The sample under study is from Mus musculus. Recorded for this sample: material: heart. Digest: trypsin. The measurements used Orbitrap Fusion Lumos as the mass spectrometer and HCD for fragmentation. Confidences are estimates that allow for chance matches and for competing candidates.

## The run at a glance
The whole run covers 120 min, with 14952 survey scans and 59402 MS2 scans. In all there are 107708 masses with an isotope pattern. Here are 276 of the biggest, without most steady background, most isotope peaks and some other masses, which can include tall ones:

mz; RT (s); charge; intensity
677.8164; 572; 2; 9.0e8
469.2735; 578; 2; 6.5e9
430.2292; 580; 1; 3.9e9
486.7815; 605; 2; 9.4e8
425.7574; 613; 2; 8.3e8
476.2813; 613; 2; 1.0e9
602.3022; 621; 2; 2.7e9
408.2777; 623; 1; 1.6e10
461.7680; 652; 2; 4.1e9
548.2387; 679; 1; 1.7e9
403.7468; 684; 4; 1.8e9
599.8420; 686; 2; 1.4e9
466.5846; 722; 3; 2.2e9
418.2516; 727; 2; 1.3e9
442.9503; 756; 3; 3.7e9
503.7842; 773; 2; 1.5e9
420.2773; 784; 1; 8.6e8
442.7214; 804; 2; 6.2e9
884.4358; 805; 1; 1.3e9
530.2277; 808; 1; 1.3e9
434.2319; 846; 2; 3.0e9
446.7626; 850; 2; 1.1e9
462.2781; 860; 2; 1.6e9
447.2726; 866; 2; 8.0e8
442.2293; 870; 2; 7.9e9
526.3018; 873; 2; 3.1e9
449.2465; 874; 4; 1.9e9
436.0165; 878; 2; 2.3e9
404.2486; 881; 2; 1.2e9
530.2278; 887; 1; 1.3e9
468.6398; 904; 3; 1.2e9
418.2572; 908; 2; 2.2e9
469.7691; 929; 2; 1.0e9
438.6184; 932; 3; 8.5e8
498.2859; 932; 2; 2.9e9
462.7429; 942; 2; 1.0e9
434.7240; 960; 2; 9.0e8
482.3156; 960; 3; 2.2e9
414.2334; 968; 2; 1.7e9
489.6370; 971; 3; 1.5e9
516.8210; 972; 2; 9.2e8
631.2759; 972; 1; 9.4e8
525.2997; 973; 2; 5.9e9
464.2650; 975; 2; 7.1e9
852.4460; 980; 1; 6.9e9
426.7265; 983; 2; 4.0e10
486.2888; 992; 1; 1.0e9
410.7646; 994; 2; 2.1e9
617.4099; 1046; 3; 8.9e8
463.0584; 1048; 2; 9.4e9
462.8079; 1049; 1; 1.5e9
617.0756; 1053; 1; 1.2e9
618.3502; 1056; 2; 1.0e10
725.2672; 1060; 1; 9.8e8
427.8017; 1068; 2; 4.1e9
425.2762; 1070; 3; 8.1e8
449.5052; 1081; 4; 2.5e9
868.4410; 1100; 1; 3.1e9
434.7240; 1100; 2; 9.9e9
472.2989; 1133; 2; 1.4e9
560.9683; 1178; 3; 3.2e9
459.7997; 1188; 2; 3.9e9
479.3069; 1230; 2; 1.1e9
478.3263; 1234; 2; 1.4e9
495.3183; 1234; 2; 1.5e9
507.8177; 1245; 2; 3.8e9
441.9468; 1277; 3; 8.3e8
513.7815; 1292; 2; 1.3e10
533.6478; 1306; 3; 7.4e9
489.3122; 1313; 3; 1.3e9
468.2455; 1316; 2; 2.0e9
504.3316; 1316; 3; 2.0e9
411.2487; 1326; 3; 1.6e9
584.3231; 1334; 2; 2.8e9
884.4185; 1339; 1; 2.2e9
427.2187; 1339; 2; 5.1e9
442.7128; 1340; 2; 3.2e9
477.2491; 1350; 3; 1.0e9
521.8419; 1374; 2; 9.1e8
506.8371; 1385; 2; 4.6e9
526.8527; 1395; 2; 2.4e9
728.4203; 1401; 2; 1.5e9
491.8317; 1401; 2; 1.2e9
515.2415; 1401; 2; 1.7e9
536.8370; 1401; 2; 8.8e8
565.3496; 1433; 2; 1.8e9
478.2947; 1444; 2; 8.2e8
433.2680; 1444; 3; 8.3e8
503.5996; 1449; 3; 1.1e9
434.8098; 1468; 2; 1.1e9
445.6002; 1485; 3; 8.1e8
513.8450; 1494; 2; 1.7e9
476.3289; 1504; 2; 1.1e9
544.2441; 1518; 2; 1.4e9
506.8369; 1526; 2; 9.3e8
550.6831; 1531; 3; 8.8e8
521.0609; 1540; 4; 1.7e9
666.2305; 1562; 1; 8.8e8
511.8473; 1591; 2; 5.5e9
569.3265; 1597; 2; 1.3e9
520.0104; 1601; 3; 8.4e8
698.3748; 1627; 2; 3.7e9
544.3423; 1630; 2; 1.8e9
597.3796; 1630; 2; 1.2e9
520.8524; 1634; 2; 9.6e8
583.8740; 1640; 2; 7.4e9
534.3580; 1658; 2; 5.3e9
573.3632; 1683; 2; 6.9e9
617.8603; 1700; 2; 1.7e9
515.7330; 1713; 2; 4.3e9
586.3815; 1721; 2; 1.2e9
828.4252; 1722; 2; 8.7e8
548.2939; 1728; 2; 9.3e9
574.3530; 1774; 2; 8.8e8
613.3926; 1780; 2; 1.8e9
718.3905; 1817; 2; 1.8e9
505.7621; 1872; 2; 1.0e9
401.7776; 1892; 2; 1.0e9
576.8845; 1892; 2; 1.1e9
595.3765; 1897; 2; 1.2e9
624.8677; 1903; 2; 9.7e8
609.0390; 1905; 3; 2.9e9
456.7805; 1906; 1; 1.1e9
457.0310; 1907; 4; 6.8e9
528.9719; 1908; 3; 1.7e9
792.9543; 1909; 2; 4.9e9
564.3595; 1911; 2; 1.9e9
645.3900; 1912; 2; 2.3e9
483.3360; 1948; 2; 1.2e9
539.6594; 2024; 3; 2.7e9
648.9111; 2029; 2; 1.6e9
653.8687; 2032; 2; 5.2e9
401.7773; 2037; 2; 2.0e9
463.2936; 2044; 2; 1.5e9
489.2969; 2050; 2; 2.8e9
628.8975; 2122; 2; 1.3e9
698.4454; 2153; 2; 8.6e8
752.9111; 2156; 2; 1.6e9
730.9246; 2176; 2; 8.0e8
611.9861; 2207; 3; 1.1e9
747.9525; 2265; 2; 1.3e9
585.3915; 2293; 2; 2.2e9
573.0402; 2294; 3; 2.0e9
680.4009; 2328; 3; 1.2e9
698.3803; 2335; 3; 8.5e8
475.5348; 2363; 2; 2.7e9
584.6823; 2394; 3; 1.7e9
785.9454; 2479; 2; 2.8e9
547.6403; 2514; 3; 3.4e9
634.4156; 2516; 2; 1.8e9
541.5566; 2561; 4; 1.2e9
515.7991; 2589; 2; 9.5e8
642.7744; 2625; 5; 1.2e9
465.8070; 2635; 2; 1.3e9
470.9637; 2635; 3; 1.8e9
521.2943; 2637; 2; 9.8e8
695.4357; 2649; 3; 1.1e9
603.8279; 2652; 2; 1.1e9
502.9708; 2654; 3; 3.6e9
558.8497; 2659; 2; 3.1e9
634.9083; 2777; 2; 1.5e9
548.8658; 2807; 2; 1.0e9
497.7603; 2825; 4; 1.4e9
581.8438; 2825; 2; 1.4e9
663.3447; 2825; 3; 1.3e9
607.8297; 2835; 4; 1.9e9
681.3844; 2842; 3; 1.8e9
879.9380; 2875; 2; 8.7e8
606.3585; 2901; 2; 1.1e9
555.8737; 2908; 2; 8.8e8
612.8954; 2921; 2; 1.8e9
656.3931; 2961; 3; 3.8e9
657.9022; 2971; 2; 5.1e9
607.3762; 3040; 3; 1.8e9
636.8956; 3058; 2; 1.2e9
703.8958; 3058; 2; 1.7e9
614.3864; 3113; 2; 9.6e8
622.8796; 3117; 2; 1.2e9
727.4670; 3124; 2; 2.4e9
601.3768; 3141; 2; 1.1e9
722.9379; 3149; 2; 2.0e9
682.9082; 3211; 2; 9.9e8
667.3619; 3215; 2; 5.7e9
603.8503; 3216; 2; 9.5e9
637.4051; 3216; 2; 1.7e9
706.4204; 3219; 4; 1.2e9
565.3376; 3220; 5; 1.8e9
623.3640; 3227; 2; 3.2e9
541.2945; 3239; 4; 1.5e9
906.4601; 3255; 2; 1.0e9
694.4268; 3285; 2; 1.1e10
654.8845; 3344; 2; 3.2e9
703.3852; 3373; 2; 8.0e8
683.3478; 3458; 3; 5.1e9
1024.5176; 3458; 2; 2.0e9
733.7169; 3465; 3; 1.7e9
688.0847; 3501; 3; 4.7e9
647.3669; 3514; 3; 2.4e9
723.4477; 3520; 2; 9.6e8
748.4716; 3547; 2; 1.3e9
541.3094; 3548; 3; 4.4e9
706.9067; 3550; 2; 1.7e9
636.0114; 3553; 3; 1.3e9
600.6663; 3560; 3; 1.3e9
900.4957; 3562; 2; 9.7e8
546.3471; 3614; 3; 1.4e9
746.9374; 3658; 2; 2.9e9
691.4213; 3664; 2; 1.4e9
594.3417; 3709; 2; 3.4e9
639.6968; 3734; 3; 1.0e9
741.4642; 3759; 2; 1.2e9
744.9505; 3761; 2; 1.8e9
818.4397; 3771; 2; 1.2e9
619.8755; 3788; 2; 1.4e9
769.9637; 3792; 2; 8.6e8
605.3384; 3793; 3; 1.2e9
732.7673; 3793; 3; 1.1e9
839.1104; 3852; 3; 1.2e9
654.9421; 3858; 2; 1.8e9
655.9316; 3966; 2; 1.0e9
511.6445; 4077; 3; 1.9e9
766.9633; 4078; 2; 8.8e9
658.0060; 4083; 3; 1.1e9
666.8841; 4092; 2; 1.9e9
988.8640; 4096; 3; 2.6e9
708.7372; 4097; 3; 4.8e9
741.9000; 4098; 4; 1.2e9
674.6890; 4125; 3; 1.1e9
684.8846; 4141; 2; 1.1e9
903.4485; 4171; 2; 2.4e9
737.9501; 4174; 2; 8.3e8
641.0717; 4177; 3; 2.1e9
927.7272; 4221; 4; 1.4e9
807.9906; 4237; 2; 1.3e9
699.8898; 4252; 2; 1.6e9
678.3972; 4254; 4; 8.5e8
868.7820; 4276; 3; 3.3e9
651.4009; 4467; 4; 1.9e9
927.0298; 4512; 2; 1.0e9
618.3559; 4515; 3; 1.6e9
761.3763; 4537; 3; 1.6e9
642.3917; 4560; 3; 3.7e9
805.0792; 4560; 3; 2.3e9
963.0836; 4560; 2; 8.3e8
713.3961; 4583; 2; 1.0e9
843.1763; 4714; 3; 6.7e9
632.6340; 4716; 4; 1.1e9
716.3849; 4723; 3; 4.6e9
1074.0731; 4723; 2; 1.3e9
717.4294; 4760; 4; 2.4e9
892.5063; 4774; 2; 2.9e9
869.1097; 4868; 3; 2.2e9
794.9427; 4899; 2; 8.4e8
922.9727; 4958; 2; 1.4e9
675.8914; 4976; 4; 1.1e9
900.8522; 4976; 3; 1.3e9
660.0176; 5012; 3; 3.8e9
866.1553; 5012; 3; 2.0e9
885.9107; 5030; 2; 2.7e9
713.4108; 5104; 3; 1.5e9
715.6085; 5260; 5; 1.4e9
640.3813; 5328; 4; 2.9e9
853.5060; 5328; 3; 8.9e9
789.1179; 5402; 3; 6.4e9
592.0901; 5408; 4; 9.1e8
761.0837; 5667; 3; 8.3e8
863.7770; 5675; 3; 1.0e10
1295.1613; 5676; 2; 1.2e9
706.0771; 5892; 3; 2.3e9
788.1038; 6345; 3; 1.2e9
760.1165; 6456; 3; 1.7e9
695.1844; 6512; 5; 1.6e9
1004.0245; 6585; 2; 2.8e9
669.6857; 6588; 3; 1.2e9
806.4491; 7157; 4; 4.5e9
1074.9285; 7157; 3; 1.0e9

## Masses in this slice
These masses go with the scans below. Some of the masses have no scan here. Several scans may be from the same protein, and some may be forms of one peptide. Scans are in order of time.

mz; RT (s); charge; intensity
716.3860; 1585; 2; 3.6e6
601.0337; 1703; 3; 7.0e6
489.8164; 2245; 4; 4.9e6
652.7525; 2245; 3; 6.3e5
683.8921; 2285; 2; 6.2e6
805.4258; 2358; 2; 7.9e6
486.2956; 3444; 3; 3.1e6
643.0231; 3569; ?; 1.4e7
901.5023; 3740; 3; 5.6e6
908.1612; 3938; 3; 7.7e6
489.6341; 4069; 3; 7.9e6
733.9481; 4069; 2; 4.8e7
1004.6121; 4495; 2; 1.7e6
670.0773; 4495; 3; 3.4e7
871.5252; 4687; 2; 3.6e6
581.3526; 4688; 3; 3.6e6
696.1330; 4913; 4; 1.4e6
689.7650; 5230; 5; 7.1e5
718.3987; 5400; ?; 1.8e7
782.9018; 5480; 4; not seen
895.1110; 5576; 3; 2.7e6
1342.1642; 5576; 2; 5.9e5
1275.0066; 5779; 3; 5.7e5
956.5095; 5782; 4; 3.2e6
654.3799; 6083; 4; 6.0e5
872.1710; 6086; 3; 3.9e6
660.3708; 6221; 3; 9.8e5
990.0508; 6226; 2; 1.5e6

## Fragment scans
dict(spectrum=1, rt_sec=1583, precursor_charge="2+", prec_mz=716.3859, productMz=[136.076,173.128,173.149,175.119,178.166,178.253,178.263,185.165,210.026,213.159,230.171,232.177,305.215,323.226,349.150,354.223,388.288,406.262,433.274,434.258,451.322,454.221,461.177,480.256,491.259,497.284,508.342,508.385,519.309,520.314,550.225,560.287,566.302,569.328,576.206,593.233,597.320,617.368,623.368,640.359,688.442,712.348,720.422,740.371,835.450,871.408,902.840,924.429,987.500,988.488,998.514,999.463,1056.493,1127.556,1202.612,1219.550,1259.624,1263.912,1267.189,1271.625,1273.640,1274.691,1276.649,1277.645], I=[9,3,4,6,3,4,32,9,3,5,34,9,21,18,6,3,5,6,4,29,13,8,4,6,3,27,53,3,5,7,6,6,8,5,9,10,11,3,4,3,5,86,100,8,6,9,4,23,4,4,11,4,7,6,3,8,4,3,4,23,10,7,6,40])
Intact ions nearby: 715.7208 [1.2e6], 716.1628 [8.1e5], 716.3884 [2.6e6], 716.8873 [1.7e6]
Sequence: [+304.2071]-EYDPDGK[+304.2071]
Reliability: very strong
Source protein: Ryanodine receptor 2 (Ryr2, E9Q401) (or a close relative)
Ions assigned: y4 at 720.422, b3 at 712.348, y2 at 508.342, b1 at 434.258, b5 at 924.429, whole tag at 305.215, y1 at 451.322, y6 at 998.514, b2 at 597.320, imm Y at 136.076, y5 at 835.450, a1 at 406.262, a2 at 569.328, y3 at 623.368

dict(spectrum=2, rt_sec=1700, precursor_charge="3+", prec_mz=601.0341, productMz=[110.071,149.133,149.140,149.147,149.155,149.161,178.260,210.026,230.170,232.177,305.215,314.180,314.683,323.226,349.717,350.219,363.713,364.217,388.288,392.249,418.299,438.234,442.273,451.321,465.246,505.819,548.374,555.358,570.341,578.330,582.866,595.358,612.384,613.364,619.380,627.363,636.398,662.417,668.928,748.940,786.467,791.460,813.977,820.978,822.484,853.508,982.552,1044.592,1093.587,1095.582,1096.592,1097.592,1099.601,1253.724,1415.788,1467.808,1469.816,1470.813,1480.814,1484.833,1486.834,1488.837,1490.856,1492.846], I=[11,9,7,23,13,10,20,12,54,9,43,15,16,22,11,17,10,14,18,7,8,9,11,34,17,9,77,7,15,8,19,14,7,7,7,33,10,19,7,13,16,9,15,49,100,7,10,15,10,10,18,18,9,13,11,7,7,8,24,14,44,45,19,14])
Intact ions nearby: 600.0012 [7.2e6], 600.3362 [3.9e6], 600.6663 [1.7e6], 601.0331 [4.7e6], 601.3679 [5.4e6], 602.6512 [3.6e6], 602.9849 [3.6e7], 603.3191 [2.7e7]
Sequence: [+304.2071]-C[+57.0215]LK[+304.2071]ENPK[+304.2071]
Reliability: very strong
Source protein: Presequence protease, mitochondrial (Pitrm1, Q8K411)
Ions assigned: y2 at 548.374, whole tag at 305.215, y1 at 451.321, b5^2+ at 627.363, y3 at 662.417, b1 at 465.246, b4^2+ at 570.341, parent-NH3^3+ at 595.358, b5 at 1253.724, b3^2+ at 505.819, y4 at 791.460, b2 at 578.330, y5^2+ at 612.384, y6^2+ at 668.928

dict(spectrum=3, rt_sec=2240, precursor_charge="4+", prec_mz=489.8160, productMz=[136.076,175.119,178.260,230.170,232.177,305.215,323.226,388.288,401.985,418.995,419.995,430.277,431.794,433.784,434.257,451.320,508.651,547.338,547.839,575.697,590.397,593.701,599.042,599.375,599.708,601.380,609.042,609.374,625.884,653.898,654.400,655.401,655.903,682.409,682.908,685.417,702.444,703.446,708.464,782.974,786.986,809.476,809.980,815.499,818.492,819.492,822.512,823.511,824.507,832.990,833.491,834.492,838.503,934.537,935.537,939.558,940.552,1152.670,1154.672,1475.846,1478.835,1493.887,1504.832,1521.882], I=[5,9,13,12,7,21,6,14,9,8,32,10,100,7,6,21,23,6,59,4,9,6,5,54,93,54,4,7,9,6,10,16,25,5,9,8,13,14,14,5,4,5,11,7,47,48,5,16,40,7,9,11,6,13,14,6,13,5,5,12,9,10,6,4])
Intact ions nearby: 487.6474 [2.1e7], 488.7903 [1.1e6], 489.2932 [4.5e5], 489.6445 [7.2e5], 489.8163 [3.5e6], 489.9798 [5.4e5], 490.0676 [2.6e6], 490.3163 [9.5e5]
Sequence: [+304.2071]-EK[+304.2071]LDVGVRK[+304.2071]
Reliability: very strong
Source protein: Ryanodine receptor 2 (Ryr2, E9Q401)
Ions assigned: y5^2+ at 431.794, b4^2+ at 547.839, whole tag at 305.215, y1 at 451.320, b6^2+ at 625.884, y2-NH3 at 590.397, b2^2+ at 433.784, b1 at 434.257

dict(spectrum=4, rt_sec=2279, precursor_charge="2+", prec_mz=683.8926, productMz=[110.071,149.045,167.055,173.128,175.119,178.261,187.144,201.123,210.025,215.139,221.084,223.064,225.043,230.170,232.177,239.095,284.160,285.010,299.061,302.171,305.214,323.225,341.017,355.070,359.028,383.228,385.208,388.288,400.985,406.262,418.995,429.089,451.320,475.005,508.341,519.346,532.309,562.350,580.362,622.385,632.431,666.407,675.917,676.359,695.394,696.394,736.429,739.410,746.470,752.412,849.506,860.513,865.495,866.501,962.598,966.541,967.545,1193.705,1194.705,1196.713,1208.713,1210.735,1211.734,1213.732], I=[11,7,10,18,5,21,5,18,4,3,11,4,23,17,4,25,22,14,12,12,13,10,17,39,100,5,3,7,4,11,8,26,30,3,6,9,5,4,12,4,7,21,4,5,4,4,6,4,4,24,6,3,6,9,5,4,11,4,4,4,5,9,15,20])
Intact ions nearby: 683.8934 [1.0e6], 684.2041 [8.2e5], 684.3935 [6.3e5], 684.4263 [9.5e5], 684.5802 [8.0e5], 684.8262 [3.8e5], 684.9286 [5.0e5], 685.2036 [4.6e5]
Sequence: TVTVTLGDEK[+304.2071]
Reliability: very strong
Source protein: Ryanodine receptor 2 (Ryr2, E9Q401)
Ions assigned: y1 at 451.320, y4 at 752.412, b3-H2O at 284.160, b2 at 201.123, a2 at 173.128, whole tag at 305.214, y2 at 580.362, b3 at 302.171, y5 at 865.495, b4-H2O at 383.228, y6 at 966.541, y3 at 695.394, y2-H2O at 562.350

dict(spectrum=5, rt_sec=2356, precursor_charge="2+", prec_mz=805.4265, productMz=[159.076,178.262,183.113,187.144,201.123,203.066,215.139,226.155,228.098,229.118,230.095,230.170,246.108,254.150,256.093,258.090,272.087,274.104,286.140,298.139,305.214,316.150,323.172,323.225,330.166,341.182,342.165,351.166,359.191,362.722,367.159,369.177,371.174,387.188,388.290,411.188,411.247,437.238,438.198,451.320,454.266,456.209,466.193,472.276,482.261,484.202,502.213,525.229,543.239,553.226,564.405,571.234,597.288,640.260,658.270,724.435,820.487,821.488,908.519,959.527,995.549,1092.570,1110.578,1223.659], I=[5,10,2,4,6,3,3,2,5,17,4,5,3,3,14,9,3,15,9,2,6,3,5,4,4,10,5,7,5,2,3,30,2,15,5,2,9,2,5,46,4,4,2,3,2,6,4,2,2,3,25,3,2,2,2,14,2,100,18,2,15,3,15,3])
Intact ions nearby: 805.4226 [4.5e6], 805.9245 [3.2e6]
Sequence: IDGTIDSSPC[+57.0215]LK[+304.2071]
Reliability: very strong
Source protein: Ryanodine receptor 2 (Ryr2, E9Q401)
Ions assigned: y4 at 821.488, y1 at 451.320, b4-H2O at 369.177, y2 at 564.405, y5 at 908.519, b2 at 229.118, y7 at 1110.578, y6 at 995.549, internal-DGT at 274.104, b4 at 387.188, internal-DGT-H2O at 256.093, y3 at 724.435, internal-PC[+57.0215] at 258.090, b3 at 286.140, whole tag at 305.214, a2 at 201.123, a4 at 359.191, internal-GT at 159.076, internal-TID at 330.166, internal-TI-CO at 187.144, internal-PC[+57.0215]-CO at 230.095, internal-IDS at 316.150, y8 at 1223.659, y7-H2O at 1092.570, internal-DS at 203.066, internal-TI at 215.139, internal-PC[+57.0215]L at 371.174, internal-IDS-H2O at 298.139, b6-H2O at 597.288, b5-H2O at 482.261

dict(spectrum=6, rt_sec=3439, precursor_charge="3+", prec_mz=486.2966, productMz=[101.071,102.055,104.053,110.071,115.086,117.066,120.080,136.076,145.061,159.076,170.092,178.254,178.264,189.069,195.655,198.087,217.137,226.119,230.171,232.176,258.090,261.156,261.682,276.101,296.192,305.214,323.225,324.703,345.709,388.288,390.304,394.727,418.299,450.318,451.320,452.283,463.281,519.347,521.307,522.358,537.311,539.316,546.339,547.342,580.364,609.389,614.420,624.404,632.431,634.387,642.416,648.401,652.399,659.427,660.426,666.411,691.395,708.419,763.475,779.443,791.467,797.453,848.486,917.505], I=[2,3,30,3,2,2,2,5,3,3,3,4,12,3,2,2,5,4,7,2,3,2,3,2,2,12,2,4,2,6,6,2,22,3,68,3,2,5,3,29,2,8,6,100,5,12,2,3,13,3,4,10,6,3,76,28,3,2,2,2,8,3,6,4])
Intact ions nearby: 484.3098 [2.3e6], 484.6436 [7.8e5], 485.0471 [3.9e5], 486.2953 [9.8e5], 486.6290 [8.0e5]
Sequence: [+304.2071]-IEIMGSAK[+304.2071]
Reliability: very strong
Source protein: Ryanodine receptor 2 (Ryr2, E9Q401)
Ions assigned: b2 at 547.342, b3 at 660.426, y1 at 451.320, imm M at 104.053, y2 at 522.358, y4 at 666.411, b1 at 418.299, a3 at 632.431, y3 at 609.389, whole tag at 305.214, y4-H2O at 648.401, b4 at 791.467, a1 at 390.304, b5 at 848.486, a2 at 519.347, y4-H2O^2+ at 324.703, b3-H2O at 642.416, b6-H2O at 917.505, internal-MGS-H2O at 258.090, internal-SA at 159.076, internal-GS at 145.061, imm E at 102.055, y5 at 797.453, internal-MG at 189.069, y2^2+ at 261.682, internal-MGS at 276.101, y5-H2O at 779.443, internal-GS-CO at 117.066, y3-H2O^2+ at 296.192, a4 at 763.475

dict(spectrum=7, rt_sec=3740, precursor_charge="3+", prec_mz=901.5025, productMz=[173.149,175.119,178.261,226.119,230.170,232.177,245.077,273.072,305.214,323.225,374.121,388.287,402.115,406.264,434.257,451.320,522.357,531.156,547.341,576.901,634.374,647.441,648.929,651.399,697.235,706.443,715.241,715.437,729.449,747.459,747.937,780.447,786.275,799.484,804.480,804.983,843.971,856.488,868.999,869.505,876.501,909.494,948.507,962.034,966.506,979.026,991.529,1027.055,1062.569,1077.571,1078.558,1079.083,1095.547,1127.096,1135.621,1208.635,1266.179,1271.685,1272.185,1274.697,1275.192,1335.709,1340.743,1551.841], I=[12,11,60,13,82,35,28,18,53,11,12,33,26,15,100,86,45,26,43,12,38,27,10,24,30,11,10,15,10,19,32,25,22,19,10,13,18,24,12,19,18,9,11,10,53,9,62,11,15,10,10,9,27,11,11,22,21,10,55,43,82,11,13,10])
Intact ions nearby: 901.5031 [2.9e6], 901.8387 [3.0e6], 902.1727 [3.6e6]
Sequence: [+304.2071]-EISIEDAK[+304.2071]LEGEEEAK[+304.2071]
Reliability: very strong
Source protein: Ryanodine receptor 2 (Ryr2, E9Q401)
Ions assigned: b1 at 434.257, y1 at 451.320, b6 at 991.529, whole tag at 305.214, y6 at 966.506, y2 at 522.357, b2 at 547.341, b3 at 634.374, b8^2+ at 747.937, internal-ED at 245.077, y7 at 1095.547, y4 at 780.447, y10^2+ at 856.488, y3 at 651.399, y8 at 1208.635, b4 at 747.459, b10^2+ isotope at 869.505, b5 at 876.501, b7 at 1062.569, a1 at 406.264, b9^2+ isotope at 804.983, b10^2+ at 868.999, b9^2+ at 804.480, b12^2+ at 962.034, b4-H2O at 729.449, y5 at 909.494

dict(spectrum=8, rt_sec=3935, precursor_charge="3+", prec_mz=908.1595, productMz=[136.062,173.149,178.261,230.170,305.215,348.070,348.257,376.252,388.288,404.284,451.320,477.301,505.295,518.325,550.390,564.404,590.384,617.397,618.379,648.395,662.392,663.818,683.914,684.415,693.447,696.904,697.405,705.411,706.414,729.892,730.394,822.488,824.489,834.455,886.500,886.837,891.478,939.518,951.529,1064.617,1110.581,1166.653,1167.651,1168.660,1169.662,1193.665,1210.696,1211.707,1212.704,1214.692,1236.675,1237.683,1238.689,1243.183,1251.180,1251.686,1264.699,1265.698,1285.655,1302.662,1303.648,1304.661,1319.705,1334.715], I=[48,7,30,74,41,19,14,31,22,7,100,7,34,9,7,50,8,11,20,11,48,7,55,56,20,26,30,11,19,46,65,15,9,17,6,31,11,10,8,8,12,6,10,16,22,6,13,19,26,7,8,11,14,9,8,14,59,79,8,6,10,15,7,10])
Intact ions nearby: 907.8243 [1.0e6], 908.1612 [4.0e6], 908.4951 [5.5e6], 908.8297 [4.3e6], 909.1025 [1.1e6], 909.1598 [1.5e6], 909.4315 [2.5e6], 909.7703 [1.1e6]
Sequence: [+304.2071]-AEVAESK[+304.2071]C[+57.0215]GDLEEELK[+304.2071] via the M+3 peak
Reliability: very strong
Source protein: Tropomyosin beta chain (Tpm2, P58774)
Ions assigned: y1 at 451.320, y2 at 564.404, b7^2+ at 662.392, whole tag at 305.215, b2 at 505.295, b1 at 376.252, y3 at 693.447, y4 at 822.488, y8 2nd isotope at 1238.689, a1 at 348.257, b6 at 891.478, y8 isotope at 1237.683, y6 at 1064.617, y5 at 951.529, y8 at 1236.675, a2 at 477.301

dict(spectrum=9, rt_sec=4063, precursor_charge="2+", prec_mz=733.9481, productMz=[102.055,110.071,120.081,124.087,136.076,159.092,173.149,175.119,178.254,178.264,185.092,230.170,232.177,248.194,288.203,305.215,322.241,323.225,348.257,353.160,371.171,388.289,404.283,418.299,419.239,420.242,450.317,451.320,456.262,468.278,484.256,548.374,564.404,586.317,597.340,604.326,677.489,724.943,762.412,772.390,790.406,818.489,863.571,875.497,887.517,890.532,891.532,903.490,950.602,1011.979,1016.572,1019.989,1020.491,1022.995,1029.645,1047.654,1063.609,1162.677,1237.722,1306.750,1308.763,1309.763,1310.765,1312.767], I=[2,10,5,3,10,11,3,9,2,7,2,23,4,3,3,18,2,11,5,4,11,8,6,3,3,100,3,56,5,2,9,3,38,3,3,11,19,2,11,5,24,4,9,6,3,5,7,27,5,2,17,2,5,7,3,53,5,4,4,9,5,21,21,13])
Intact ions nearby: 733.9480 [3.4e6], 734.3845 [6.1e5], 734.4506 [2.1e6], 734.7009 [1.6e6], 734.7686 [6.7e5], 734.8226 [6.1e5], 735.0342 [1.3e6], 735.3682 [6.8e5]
Sequence: [+304.2071]-DPSWIIK[+304.2071]
Reliability: very strong
Source protein: Presequence protease, mitochondrial (Pitrm1, Q8K411)
Ions assigned: b1 at 420.242, y1 at 451.320, y6 at 1047.654, y2 at 564.404, b5 at 903.490, b4 at 790.406, y3 at 677.489, whole tag at 305.215, b6 at 1016.572, a4 at 762.412, b3 at 604.326, imm W at 159.092, internal-PSW at 371.171, internal-PSWI at 484.256, y4 at 863.571, a5 at 875.497, y5 at 950.602, b4-H2O at 772.390, internal-PSW-H2O at 353.160, internal-PSWII at 597.340, b3-H2O at 586.317, y6-H2O at 1029.645, parent-H2O^2+ at 724.943, internal-PS at 185.092

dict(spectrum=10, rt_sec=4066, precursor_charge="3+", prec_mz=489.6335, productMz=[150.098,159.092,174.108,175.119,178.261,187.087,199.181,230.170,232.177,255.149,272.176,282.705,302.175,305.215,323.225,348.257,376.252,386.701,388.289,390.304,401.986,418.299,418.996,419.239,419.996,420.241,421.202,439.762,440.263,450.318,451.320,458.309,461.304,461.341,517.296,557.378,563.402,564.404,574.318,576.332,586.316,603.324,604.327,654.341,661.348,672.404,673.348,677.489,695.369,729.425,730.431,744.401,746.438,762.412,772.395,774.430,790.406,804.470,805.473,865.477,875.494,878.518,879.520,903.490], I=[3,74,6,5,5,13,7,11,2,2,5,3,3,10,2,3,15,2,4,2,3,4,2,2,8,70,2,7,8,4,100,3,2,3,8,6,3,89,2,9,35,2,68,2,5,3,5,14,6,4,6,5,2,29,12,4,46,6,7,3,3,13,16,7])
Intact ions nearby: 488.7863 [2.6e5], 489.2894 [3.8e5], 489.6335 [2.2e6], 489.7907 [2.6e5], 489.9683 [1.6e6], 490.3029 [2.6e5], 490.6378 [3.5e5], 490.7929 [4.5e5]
Same neutral mass as scan 9, in a different charge state and at about the same time. Shared peaks include that scan's b1, b3, b4, b5, y1, y2 and y3.
Sequence: [+304.2071]-DPSWIIK[+304.2071]
Reliability: very strong
Source protein: Presequence protease, mitochondrial (Pitrm1, Q8K411)
Ions assigned: y1 at 451.320, y2 at 564.404, imm W at 159.092, b1 at 420.241, b3 at 604.327, b4 at 790.406, b3-H2O at 586.316, a4 at 762.412, y3 at 677.489, b4-H2O at 772.395, whole tag at 305.215, a3 at 576.332, b2 at 517.296, b5 at 903.490, a5 at 875.494, y2^2+ at 282.705

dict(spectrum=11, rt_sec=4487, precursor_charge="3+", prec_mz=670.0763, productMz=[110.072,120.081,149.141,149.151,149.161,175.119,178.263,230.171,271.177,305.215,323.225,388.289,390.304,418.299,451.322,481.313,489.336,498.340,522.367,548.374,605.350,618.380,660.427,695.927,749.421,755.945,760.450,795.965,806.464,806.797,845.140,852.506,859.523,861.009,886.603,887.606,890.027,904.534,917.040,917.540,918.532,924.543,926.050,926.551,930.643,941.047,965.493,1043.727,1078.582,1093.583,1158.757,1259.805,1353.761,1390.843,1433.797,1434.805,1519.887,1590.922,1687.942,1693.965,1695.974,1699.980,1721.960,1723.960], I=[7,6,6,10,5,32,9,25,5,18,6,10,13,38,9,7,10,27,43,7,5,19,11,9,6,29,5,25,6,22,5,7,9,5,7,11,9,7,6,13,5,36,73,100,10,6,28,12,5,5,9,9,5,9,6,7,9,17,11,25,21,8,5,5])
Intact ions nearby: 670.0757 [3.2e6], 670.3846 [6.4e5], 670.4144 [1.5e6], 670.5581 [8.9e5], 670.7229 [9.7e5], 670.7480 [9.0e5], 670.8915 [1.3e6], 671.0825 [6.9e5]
Sequence: [+304.2071]-IAEMTDIK[+304.2071]PILR
Reliability: very strong
Source protein: Presequence protease, mitochondrial (Pitrm1, Q8K411)
Ions assigned: y6^2+ at 522.367, b1 at 418.299, y1 at 175.119, b8^2+ at 755.945, b6 at 965.493, y4 at 498.340, y11^2+ at 795.965, b3 at 618.380, whole tag at 305.215, y11 at 1590.922, a1 at 390.304, y6 at 1043.727, b2 at 489.336, y5 at 930.643, y8 at 1259.805, y9^2+ at 695.927, y9 at 1390.843, y7 at 1158.757, y10 at 1519.887, b10-NH3^2+ at 852.506, y4-NH3 at 481.313, b4 at 749.421, b7 at 1078.582, y10^2+ at 760.450, y2-NH3 at 271.177, b10^2+ at 861.009

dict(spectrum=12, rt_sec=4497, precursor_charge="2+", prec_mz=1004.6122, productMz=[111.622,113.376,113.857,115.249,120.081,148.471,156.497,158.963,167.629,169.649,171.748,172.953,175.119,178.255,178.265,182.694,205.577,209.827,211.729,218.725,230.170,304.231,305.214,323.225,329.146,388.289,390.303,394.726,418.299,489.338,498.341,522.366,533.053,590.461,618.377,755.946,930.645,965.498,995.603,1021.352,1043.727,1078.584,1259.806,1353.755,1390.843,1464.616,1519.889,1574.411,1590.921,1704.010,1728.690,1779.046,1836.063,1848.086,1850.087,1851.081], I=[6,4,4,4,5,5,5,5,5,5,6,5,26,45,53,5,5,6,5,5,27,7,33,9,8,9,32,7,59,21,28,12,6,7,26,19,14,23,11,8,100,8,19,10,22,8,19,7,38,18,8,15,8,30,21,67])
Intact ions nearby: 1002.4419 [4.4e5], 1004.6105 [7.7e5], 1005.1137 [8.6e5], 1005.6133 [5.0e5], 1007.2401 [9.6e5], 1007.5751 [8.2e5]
The same neutral mass as scan 11, in a different charge state and at about the same time. Shared peaks include that scan's y4, y5, y6, y6^2+, y8, y9, y10 and y11.
Sequence: [+304.2071]-IAEMTDIK[+304.2071]PILR
Reliability: very strong
Source protein: Presequence protease, mitochondrial (Pitrm1, Q8K411)
Ions assigned: y6 at 1043.727, b1 at 418.299, y11 at 1590.921, whole tag at 305.214, a1 at 390.303, y4 at 498.341, y1 at 175.119, b3 at 618.377, b6 at 965.498, y9 at 1390.843, b2 at 489.338, y10 at 1519.889, b8^2+ at 755.946, y8 at 1259.806, b10-NH3 at 1704.010, y5 at 930.645, y6^2+ at 522.366, parent-H2O^2+ at 995.603, b7 at 1078.584

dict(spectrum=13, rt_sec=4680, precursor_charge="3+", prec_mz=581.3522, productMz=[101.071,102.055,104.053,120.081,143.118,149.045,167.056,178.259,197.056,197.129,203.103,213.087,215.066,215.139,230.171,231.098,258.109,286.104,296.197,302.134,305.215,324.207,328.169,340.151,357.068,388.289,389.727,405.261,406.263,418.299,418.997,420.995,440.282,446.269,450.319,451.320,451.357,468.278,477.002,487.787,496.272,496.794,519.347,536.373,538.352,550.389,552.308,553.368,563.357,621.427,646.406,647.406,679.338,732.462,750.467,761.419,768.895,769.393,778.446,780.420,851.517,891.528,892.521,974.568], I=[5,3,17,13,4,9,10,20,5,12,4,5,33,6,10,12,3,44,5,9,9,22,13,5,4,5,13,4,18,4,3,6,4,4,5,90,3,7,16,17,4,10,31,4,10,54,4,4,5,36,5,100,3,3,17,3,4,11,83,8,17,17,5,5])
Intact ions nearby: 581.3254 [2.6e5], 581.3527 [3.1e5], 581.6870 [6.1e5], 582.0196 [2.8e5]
Sequence: [+304.2071]-TIQMLTEAVK[+304.2071]
Reliability: very strong
Source protein: Ryanodine receptor 2 (Ryr2, E9Q401)
Ions assigned: b3 at 647.406, y1 at 451.320, b4 at 778.446, y2 at 550.389, y3 at 621.427, b2 at 519.347, b1 at 406.263, y5 at 851.517, b5 at 891.528, imm M at 104.053, y4 at 750.467, internal-TE at 231.098, internal-LT-H2O at 197.129, whole tag at 305.215, internal-TEA at 302.134, internal-LT at 215.139, imm Q at 101.071, b6-H2O at 974.568, internal-TE-H2O at 213.087, y9^3+ at 446.269, internal-TE-CO at 203.103, b4-NH3 at 761.419, y4-H2O at 732.462, imm E at 102.055

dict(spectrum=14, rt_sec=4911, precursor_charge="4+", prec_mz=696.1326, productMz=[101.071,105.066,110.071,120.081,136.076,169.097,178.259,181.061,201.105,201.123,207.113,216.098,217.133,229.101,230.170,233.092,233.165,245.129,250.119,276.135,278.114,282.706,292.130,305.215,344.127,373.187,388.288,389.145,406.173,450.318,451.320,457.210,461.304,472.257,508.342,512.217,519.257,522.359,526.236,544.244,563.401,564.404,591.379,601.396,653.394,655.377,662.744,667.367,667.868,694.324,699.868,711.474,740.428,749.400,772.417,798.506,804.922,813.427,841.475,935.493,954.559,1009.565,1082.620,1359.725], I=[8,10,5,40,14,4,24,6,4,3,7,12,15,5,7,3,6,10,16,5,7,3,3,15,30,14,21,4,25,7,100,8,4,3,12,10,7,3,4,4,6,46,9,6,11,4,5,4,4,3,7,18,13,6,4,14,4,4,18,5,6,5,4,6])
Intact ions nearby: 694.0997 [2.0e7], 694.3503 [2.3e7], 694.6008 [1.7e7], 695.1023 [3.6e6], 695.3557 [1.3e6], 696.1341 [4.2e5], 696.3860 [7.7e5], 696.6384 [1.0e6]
Sequence: NYQLTSGYK[+304.2071]PAPMDLSFIK[+304.2071]
Reliability: strong
Source protein: Ryanodine receptor 2 (Ryr2, E9Q401)
Ions assigned: y1 at 451.320, y2 at 564.404, imm F at 120.081, internal-PMD at 344.127, b3 at 406.173, y3 at 711.474, a2 at 250.119, whole tag at 305.215, y4 at 798.506, imm Y at 136.076, internal-SGYK[+304.2071] at 740.428, internal-GYK[+304.2071] at 653.394, internal-PAPMD at 512.217, internal-PMDL at 457.210, imm Q at 101.071, b4 at 519.257, b2 at 278.114, b9 at 1359.725, internal-K[+304.2071]PA at 601.396, internal-PM at 229.101, internal-PMDLS at 544.244, b3-NH3 at 389.145, internal-PM-CO at 201.105, internal-PA at 169.097, internal-LS at 201.123, y2^2+ at 282.706, internal-YQ at 292.130

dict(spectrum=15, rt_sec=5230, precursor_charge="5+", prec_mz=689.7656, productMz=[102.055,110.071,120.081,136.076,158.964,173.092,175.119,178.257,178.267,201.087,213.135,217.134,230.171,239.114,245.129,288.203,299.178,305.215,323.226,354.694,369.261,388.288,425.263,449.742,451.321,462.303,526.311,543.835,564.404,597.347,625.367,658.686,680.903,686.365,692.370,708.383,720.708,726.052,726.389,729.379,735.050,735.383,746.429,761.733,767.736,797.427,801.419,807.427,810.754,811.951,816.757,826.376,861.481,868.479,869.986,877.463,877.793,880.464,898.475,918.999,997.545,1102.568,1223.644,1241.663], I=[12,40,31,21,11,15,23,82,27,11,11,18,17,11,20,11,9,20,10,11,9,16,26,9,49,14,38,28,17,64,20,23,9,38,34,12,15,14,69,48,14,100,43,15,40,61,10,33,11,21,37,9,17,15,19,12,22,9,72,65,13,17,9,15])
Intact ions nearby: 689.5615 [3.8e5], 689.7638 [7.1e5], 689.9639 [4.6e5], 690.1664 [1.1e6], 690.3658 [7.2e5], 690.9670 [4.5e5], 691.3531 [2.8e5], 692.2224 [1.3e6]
Sequence: [+304.2071]-K[+304.2071]WYYELMVDHTEPFVTAEATHLR
Reliability: very strong
Source protein: Ryanodine receptor 2 (Ryr2, E9Q401)
Ions assigned: b12^3+ at 735.383, y8 at 898.475, y6 at 726.389, b9^2+ at 918.999, y5 at 597.347, y7 at 797.427, b6^2+ at 746.429, imm H at 110.071, b13^3+ at 767.736, y4 at 526.311, parent-NH3^5+ at 686.365, b14^3+ at 816.757, b11^3+ at 692.370, imm F at 120.081, b3^2+ at 543.835, y3 at 425.263, b10^3+ at 658.686, y1 at 175.119, imm Y at 136.076, b7^2+ at 811.951, internal-PF at 245.129, b4^2+ at 625.367, whole tag at 305.215, internal-PF-CO at 217.134, b8^2+ at 861.481, b12^2+ at 1102.568, internal-TA at 173.092, y11 at 1241.663, b2^2+ at 462.303, y9 at 997.545, y6-H2O at 708.383, imm E at 102.055, y2 at 288.203, internal-AE at 201.087, internal-HT at 239.114, y3^2+ at 213.135, y6-H2O^2+ at 354.694, y8^2+ at 449.742, y5^2+ at 299.178, y11-H2O at 1223.644, y8-H2O at 880.464, b1^2+ at 369.261

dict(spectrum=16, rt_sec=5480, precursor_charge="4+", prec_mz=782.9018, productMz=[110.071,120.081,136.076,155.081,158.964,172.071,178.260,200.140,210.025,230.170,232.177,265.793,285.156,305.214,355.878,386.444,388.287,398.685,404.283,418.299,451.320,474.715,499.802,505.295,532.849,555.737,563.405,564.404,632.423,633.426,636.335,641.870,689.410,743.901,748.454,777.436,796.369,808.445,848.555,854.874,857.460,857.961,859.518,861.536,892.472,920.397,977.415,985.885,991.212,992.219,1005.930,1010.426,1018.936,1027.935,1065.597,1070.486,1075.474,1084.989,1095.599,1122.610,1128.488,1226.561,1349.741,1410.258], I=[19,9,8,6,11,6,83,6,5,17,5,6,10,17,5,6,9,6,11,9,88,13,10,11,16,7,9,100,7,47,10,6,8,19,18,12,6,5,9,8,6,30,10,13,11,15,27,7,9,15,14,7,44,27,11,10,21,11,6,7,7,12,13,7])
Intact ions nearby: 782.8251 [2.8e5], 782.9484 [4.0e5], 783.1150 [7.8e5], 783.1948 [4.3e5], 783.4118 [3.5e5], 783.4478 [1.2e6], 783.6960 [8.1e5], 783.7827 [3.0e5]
Sequence: [+304.2071]-AEMC[+57.0215]C[+57.0215]TALNSEHMNTLLGNILK[+304.2071]
Reliability: very strong
Source protein: Ryanodine receptor 2 (Ryr2, E9Q401)
Ions assigned: y2 at 564.404, y1 at 451.320, b15-H2O^2+ at 1018.936, b15^2+ at 1027.935, b14^2+ at 977.415, b16-H2O^2+ at 1075.474, imm H at 110.071, whole tag at 305.214, b13^2+ at 920.397, b19^2+ at 1226.561, b2 at 505.295, internal-LGN at 285.156, b3 at 636.335, y5 at 848.555, b12^2+ at 854.874, b7 at 1128.488, b4 at 796.369, internal-GN at 172.071

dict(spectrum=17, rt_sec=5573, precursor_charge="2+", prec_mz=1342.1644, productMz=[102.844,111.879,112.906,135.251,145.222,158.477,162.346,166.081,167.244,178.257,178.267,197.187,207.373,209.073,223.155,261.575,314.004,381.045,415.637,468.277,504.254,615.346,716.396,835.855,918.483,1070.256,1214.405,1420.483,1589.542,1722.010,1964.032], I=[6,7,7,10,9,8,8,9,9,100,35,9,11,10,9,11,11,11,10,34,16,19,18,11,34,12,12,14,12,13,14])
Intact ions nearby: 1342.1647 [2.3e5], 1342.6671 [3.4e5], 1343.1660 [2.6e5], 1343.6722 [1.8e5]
Sequence: [+304.2071]-YFTIC[+57.0215]GLQEGYEPFAVNTNR
Reliability: strong
Source protein: Ryanodine receptor 2 (Ryr2, E9Q401)
Ions assigned: y8 at 918.483, b1 at 468.277, b2 at 615.346, b3 at 716.396, y4 at 504.254

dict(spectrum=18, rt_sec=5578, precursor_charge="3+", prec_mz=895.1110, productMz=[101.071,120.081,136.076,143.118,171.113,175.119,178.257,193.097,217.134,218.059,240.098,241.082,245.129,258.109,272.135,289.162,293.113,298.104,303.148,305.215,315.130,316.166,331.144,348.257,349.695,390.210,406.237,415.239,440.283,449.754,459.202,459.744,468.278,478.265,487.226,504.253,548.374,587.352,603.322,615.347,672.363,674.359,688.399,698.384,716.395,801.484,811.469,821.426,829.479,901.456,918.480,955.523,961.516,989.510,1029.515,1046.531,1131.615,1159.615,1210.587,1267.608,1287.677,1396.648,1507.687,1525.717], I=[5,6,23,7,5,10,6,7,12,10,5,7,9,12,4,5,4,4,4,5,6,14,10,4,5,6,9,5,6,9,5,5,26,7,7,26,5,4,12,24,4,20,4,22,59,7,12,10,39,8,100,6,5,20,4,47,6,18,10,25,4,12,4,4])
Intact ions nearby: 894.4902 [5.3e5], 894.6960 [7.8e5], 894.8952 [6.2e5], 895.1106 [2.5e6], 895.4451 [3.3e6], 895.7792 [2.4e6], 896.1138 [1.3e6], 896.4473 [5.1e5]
The same neutral mass as scan 17, in a different charge state and at about the same time. Recurring here: that scan's b1, b2, b3, y4 and y8.
Sequence: [+304.2071]-YFTIC[+57.0215]GLQEGYEPFAVNTNR
Reliability: very strong
Source protein: Ryanodine receptor 2 (Ryr2, E9Q401)
Ions assigned: y8 at 918.480, b3 at 716.395, b6 at 1046.531, b4 at 829.479, y4 at 504.253, b1 at 468.278, y11 at 1267.608, b2 at 615.347, imm Y at 136.076, b3-H2O at 698.384, y6 at 674.359, b5 at 989.510, b7 at 1159.615, internal-PFA at 316.166, y5 at 603.322, internal-QE at 258.109, b4-H2O at 811.469, internal-PF-CO at 217.134, y12 at 1396.648, internal-IC[+57.0215]G at 331.144, y7 at 821.426, y10 at 1210.587, y1 at 175.119, internal-C[+57.0215]G at 218.059, internal-PF at 245.129, y8-NH3 at 901.456, internal-GL-CO at 143.118, a4 at 801.484, y4-NH3 at 487.226, y3 at 390.210, imm F at 120.081, a7 at 1131.615, internal-QEG at 315.130, a1 at 440.283, a5 at 961.516, y8^2+ at 459.744, internal-GL at 171.113, internal-C[+57.0215]GLQ at 459.202, internal-QE-H2O at 240.098, y2 at 289.162, imm Q at 101.071, whole tag at 305.215, y13-NH3 at 1507.687, b8 at 1287.677, y9-H2O at 1029.515, a3 at 688.399, a2 at 587.352, y2-NH3 at 272.135, internal-YE at 293.113

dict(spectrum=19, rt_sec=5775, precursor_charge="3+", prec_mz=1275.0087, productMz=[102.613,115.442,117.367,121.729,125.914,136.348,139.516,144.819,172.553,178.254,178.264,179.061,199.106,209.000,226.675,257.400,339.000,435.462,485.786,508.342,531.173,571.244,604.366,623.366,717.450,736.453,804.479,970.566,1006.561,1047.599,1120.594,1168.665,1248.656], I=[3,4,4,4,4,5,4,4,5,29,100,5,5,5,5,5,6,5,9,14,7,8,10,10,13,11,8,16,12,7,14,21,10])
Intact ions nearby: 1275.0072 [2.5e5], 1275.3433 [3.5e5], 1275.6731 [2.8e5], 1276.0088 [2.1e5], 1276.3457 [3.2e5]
Sequence: [+304.2071]-EGLLSMANAGPNTNGSQFFITTVPTPHLDGK[+304.2071]
Reliability: strong
Source protein: Peptidyl-prolyl cis-trans isomerase D (Ppid, Q9CR16)
Ions assigned: y8 at 1168.665, y6 at 970.566, b8 at 1120.594, y2 at 508.342, b4 at 717.450, b7 at 1006.561, y4 at 736.453, b10 at 1248.656, y3 at 623.366, b3 at 604.366, y6^2+ at 485.786, internal-PNTNGS at 571.244, b5 at 804.479, internal-PT at 199.106

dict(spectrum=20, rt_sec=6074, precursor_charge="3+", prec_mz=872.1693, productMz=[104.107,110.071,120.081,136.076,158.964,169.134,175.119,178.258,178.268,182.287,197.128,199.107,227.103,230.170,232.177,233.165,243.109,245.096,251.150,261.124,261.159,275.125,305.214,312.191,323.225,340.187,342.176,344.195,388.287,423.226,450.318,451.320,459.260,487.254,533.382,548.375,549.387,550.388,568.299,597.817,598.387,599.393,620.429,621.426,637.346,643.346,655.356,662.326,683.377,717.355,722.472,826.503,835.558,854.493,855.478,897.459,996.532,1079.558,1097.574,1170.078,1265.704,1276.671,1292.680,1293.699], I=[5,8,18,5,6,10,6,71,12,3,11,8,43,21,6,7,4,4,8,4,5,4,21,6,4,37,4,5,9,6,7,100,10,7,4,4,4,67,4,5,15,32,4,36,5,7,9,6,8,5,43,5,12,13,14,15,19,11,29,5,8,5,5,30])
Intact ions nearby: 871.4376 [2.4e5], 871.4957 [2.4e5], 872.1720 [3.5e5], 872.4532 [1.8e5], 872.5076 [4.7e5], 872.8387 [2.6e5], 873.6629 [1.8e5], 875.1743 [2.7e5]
Sequence: IHGFTVNQVTPVPELFLTAVK[+304.2071]
Reliability: very strong
Source protein: Presequence protease, mitochondrial (Pitrm1, Q8K411)
Ions assigned: y1 at 451.320, y2 at 550.388, internal-PE at 227.103, y4 at 722.472, internal-PEL at 340.187, y3 at 621.426, b12 at 1293.699, b10 at 1097.574, whole tag at 305.214, b9 at 996.532, imm F at 120.081, b8 at 897.459, y5 at 835.558, internal-PV at 197.128, b10-H2O at 1079.558, internal-PV-CO at 169.134, b6 at 655.356, internal-TP at 199.107, imm H at 110.071, internal-PVPELF at 683.377, b2 at 251.150, a12 at 1265.704, internal-LF-CO at 233.165, internal-PELF at 487.254, internal-PVPE at 423.226, internal-LF at 261.159, b6-H2O at 637.346, b12-NH3 at 1276.671, b11^2+ at 597.817, internal-VNQ at 342.176, internal-NQ at 243.109

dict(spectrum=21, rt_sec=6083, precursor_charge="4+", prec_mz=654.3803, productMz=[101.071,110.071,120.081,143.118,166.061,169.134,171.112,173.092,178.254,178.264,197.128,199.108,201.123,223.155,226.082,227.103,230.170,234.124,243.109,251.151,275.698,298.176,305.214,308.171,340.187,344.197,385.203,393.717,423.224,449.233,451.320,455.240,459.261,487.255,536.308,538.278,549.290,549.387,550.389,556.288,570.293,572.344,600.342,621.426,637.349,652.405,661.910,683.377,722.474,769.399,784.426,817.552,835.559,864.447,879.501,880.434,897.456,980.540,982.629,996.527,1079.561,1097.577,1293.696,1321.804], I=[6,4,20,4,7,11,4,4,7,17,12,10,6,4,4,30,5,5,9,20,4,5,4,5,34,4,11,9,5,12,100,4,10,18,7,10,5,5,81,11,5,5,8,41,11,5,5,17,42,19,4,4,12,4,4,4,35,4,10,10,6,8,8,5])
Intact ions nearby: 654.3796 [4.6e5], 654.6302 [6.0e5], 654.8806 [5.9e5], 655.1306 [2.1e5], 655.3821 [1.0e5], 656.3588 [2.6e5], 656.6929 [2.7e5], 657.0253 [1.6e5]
Same neutral mass as scan 20, at another charge and at about the same time. The peaks in common include that scan's b9, b10, b12, y1, y2, y3, y4 and y5.
Sequence: IHGFTVNQVTPVPELFLTAVK[+304.2071]
Reliability: very strong
Source protein: Presequence protease, mitochondrial (Pitrm1, Q8K411)
Ions assigned: y1 at 451.320, y2 at 550.389, y4 at 722.474, y3 at 621.426, b8 at 897.456, internal-PEL at 340.187, internal-PE at 227.103, imm F at 120.081, b2 at 251.151, b7 at 769.399, internal-PELF at 487.255, internal-PVPELF at 683.377, y5 at 835.559, internal-PV at 197.128, b8^2+ at 449.233, b7^2+ at 385.203, internal-PV-CO at 169.134, b5 at 556.288, b6-H2O at 637.349, internal-TP at 199.108, y6 at 982.629, b9 at 996.527, b5-H2O at 538.278, internal-NQ at 243.109, b10 at 1097.577, internal-PELFL at 600.342, b12 at 1293.696, internal-PVPEL at 536.308, b10-H2O at 1079.561, internal-TV at 201.123, imm Q at 101.071, b3 at 308.171, internal-PVPE at 423.224, b10^2+ at 549.290, internal-VTP at 298.176, y9-H2O^2+ at 652.405, y9 at 1321.804, b4 at 455.240, imm H at 110.071, internal-TA at 173.092, whole tag at 305.214, internal-AV-CO at 143.118, internal-AV at 171.112, a2 at 223.155, b8-NH3 at 880.434, y2^2+ at 275.698, y5-H2O at 817.552

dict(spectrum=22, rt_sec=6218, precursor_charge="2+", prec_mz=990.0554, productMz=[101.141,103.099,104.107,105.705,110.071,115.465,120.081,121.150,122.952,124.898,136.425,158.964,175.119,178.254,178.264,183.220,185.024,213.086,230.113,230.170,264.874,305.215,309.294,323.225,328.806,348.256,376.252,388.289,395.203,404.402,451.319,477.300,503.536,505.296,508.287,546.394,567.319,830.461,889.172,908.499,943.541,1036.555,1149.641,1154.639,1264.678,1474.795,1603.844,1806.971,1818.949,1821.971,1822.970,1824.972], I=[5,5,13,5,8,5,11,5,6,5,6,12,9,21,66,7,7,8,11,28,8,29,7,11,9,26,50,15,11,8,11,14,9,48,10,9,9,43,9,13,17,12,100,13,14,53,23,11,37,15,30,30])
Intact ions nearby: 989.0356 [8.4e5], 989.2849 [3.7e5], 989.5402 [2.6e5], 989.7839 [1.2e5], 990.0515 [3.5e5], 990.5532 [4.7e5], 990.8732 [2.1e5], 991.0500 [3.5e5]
Sequence: [+304.2071]-AEPIDIQTWILGYR
Reliability: very strong
Source protein: Acyl-CoA:lysophosphatidylglycerol acyltransferase 1 (Lpgat1, Q91YX5)
Ions assigned: y9 at 1149.641, y12 at 1474.795, b1 at 376.252, b2 at 505.296, b5 at 830.461, whole tag at 305.215, a1 at 348.256, y13 at 1603.844, b6 at 943.541, a2 at 477.300, y10 at 1264.678, b8-H2O at 1154.639, y7 at 908.499, y8 at 1036.555, internal-QT at 230.113, y3 at 395.203, y4 at 508.287, y1 at 175.119

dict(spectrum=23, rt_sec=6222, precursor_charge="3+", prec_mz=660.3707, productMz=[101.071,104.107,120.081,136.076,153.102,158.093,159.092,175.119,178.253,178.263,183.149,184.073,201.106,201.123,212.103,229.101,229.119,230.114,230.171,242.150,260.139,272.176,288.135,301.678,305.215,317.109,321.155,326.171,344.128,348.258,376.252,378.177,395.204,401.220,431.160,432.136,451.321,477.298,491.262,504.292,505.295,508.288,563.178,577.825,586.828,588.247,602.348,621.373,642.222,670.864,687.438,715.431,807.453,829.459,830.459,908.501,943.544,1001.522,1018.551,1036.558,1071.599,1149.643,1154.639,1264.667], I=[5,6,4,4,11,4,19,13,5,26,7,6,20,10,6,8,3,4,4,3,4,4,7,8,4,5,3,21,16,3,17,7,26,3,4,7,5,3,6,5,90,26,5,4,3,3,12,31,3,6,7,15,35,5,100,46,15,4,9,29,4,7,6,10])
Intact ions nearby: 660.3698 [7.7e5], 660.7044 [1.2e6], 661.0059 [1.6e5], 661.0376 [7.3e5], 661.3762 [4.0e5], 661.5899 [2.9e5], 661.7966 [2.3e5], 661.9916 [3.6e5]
The same neutral mass as scan 22, at another charge and at about the same time. The peaks in common include that scan's b6, y1, y3, y4, y7, y8, y9 and y10.
Sequence: [+304.2071]-AEPIDIQTWILGYR
Reliability: very strong
Source protein: Acyl-CoA:lysophosphatidylglycerol acyltransferase 1 (Lpgat1, Q91YX5)
Ions assigned: b5 at 830.459, b2 at 505.295, y7 at 908.501, y6 at 807.453, y5 at 621.373, y8 at 1036.558, y4 at 508.288, y3 at 395.204, internal-PID at 326.171, imm W at 159.092, b1 at 376.252, b4 at 715.431, b6 at 943.544, y1 at 175.119, b3 at 602.348, internal-ID-CO at 201.123, y10 at 1264.667, y8-H2O at 1018.551, a4 at 687.438, y3-NH3 at 378.177, internal-TW at 288.135, y9 at 1149.643, b8-H2O at 1154.639, y4-NH3 at 491.262, internal-QT-H2O at 212.103, imm Q at 101.071, whole tag at 305.215, y1-NH3 at 158.093, internal-TW-CO at 260.139, b7 at 1071.599, internal-QT at 230.114, imm Y at 136.076, internal-IQ at 242.150, internal-TWI at 401.220, y2-NH3 at 321.155, internal-ID at 229.119, a2 at 477.298, a1 at 348.258

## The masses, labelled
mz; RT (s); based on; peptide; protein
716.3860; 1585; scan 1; [+304.2071]-EYDPDGK[+304.2071]; Ryr2 (or a close relative)
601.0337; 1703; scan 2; [+304.2071]-C[+57.0215]LK[+304.2071]ENPK[+304.2071]; Pitrm1
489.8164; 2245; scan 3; [+304.2071]-EK[+304.2071]LDVGVRK[+304.2071]; Ryr2
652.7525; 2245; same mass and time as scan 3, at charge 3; [+304.2071]-EK[+304.2071]LDVGVRK[+304.2071]; Ryr2
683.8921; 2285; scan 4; TVTVTLGDEK[+304.2071]; Ryr2
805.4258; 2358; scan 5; IDGTIDSSPC[+57.0215]LK[+304.2071]; Ryr2
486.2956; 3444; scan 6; [+304.2071]-IEIMGSAK[+304.2071]; Ryr2
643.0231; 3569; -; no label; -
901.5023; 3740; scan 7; [+304.2071]-EISIEDAK[+304.2071]LEGEEEAK[+304.2071]; Ryr2
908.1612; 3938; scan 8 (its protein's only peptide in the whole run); [+304.2071]-AEVAESK[+304.2071]C[+57.0215]GDLEEELK[+304.2071] via the M+3 peak; Tpm2 (rests on one peptide)
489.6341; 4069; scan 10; [+304.2071]-DPSWIIK[+304.2071]; Pitrm1
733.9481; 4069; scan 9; [+304.2071]-DPSWIIK[+304.2071]; Pitrm1
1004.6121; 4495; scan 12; [+304.2071]-IAEMTDIK[+304.2071]PILR; Pitrm1
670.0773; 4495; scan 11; [+304.2071]-IAEMTDIK[+304.2071]PILR; Pitrm1
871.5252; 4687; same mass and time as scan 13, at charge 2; [+304.2071]-TIQMLTEAVK[+304.2071]; Ryr2
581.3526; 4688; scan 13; [+304.2071]-TIQMLTEAVK[+304.2071]; Ryr2
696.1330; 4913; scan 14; NYQLTSGYK[+304.2071]PAPMDLSFIK[+304.2071]; Ryr2
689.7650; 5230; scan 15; [+304.2071]-K[+304.2071]WYYELMVDHTEPFVTAEATHLR; Ryr2
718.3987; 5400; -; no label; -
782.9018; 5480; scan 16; [+304.2071]-AEMC[+57.0215]C[+57.0215]TALNSEHMNTLLGNILK[+304.2071]; Ryr2
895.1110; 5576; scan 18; [+304.2071]-YFTIC[+57.0215]GLQEGYEPFAVNTNR; Ryr2
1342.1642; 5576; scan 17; [+304.2071]-YFTIC[+57.0215]GLQEGYEPFAVNTNR; Ryr2
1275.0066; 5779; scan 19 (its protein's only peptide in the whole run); [+304.2071]-EGLLSMANAGPNTNGSQFFITTVPTPHLDGK[+304.2071]; Ppid (rests on one peptide)
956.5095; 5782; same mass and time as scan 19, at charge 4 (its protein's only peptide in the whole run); [+304.2071]-EGLLSMANAGPNTNGSQFFITTVPTPHLDGK[+304.2071]; Ppid (rests on one peptide)
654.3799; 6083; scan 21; IHGFTVNQVTPVPELFLTAVK[+304.2071]; Pitrm1
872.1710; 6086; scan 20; IHGFTVNQVTPVPELFLTAVK[+304.2071]; Pitrm1
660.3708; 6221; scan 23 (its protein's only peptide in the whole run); [+304.2071]-AEPIDIQTWILGYR; Lpgat1 (rests on one peptide)
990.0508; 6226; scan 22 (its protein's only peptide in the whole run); [+304.2071]-AEPIDIQTWILGYR; Lpgat1 (rests on one peptide)

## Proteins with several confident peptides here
- Scans 1, 3, 4, 5, 6, 7, 13, 14, 15, 16, 17 and 18: 11 peptides of Ryanodine receptor 2 (Ryr2, E9Q401). These scans cover residues 336-344, 672-694, 969-987, 1226-1245, 1273-1284, 1464-1473, 1792-1801, 1868-1883, 3260-3281, 4033-4039 and 4135-4142 of its 4966 residues. 1 of the peptides could also come from a close relative.
- Scans 2, 9, 10, 11, 12, 20 and 21: 4 peptides of Presequence protease, mitochondrial (Pitrm1, Q8K411). These scans cover residues 46-66, 477-483, 752-763 and 1030-1036 of its 1036 residues.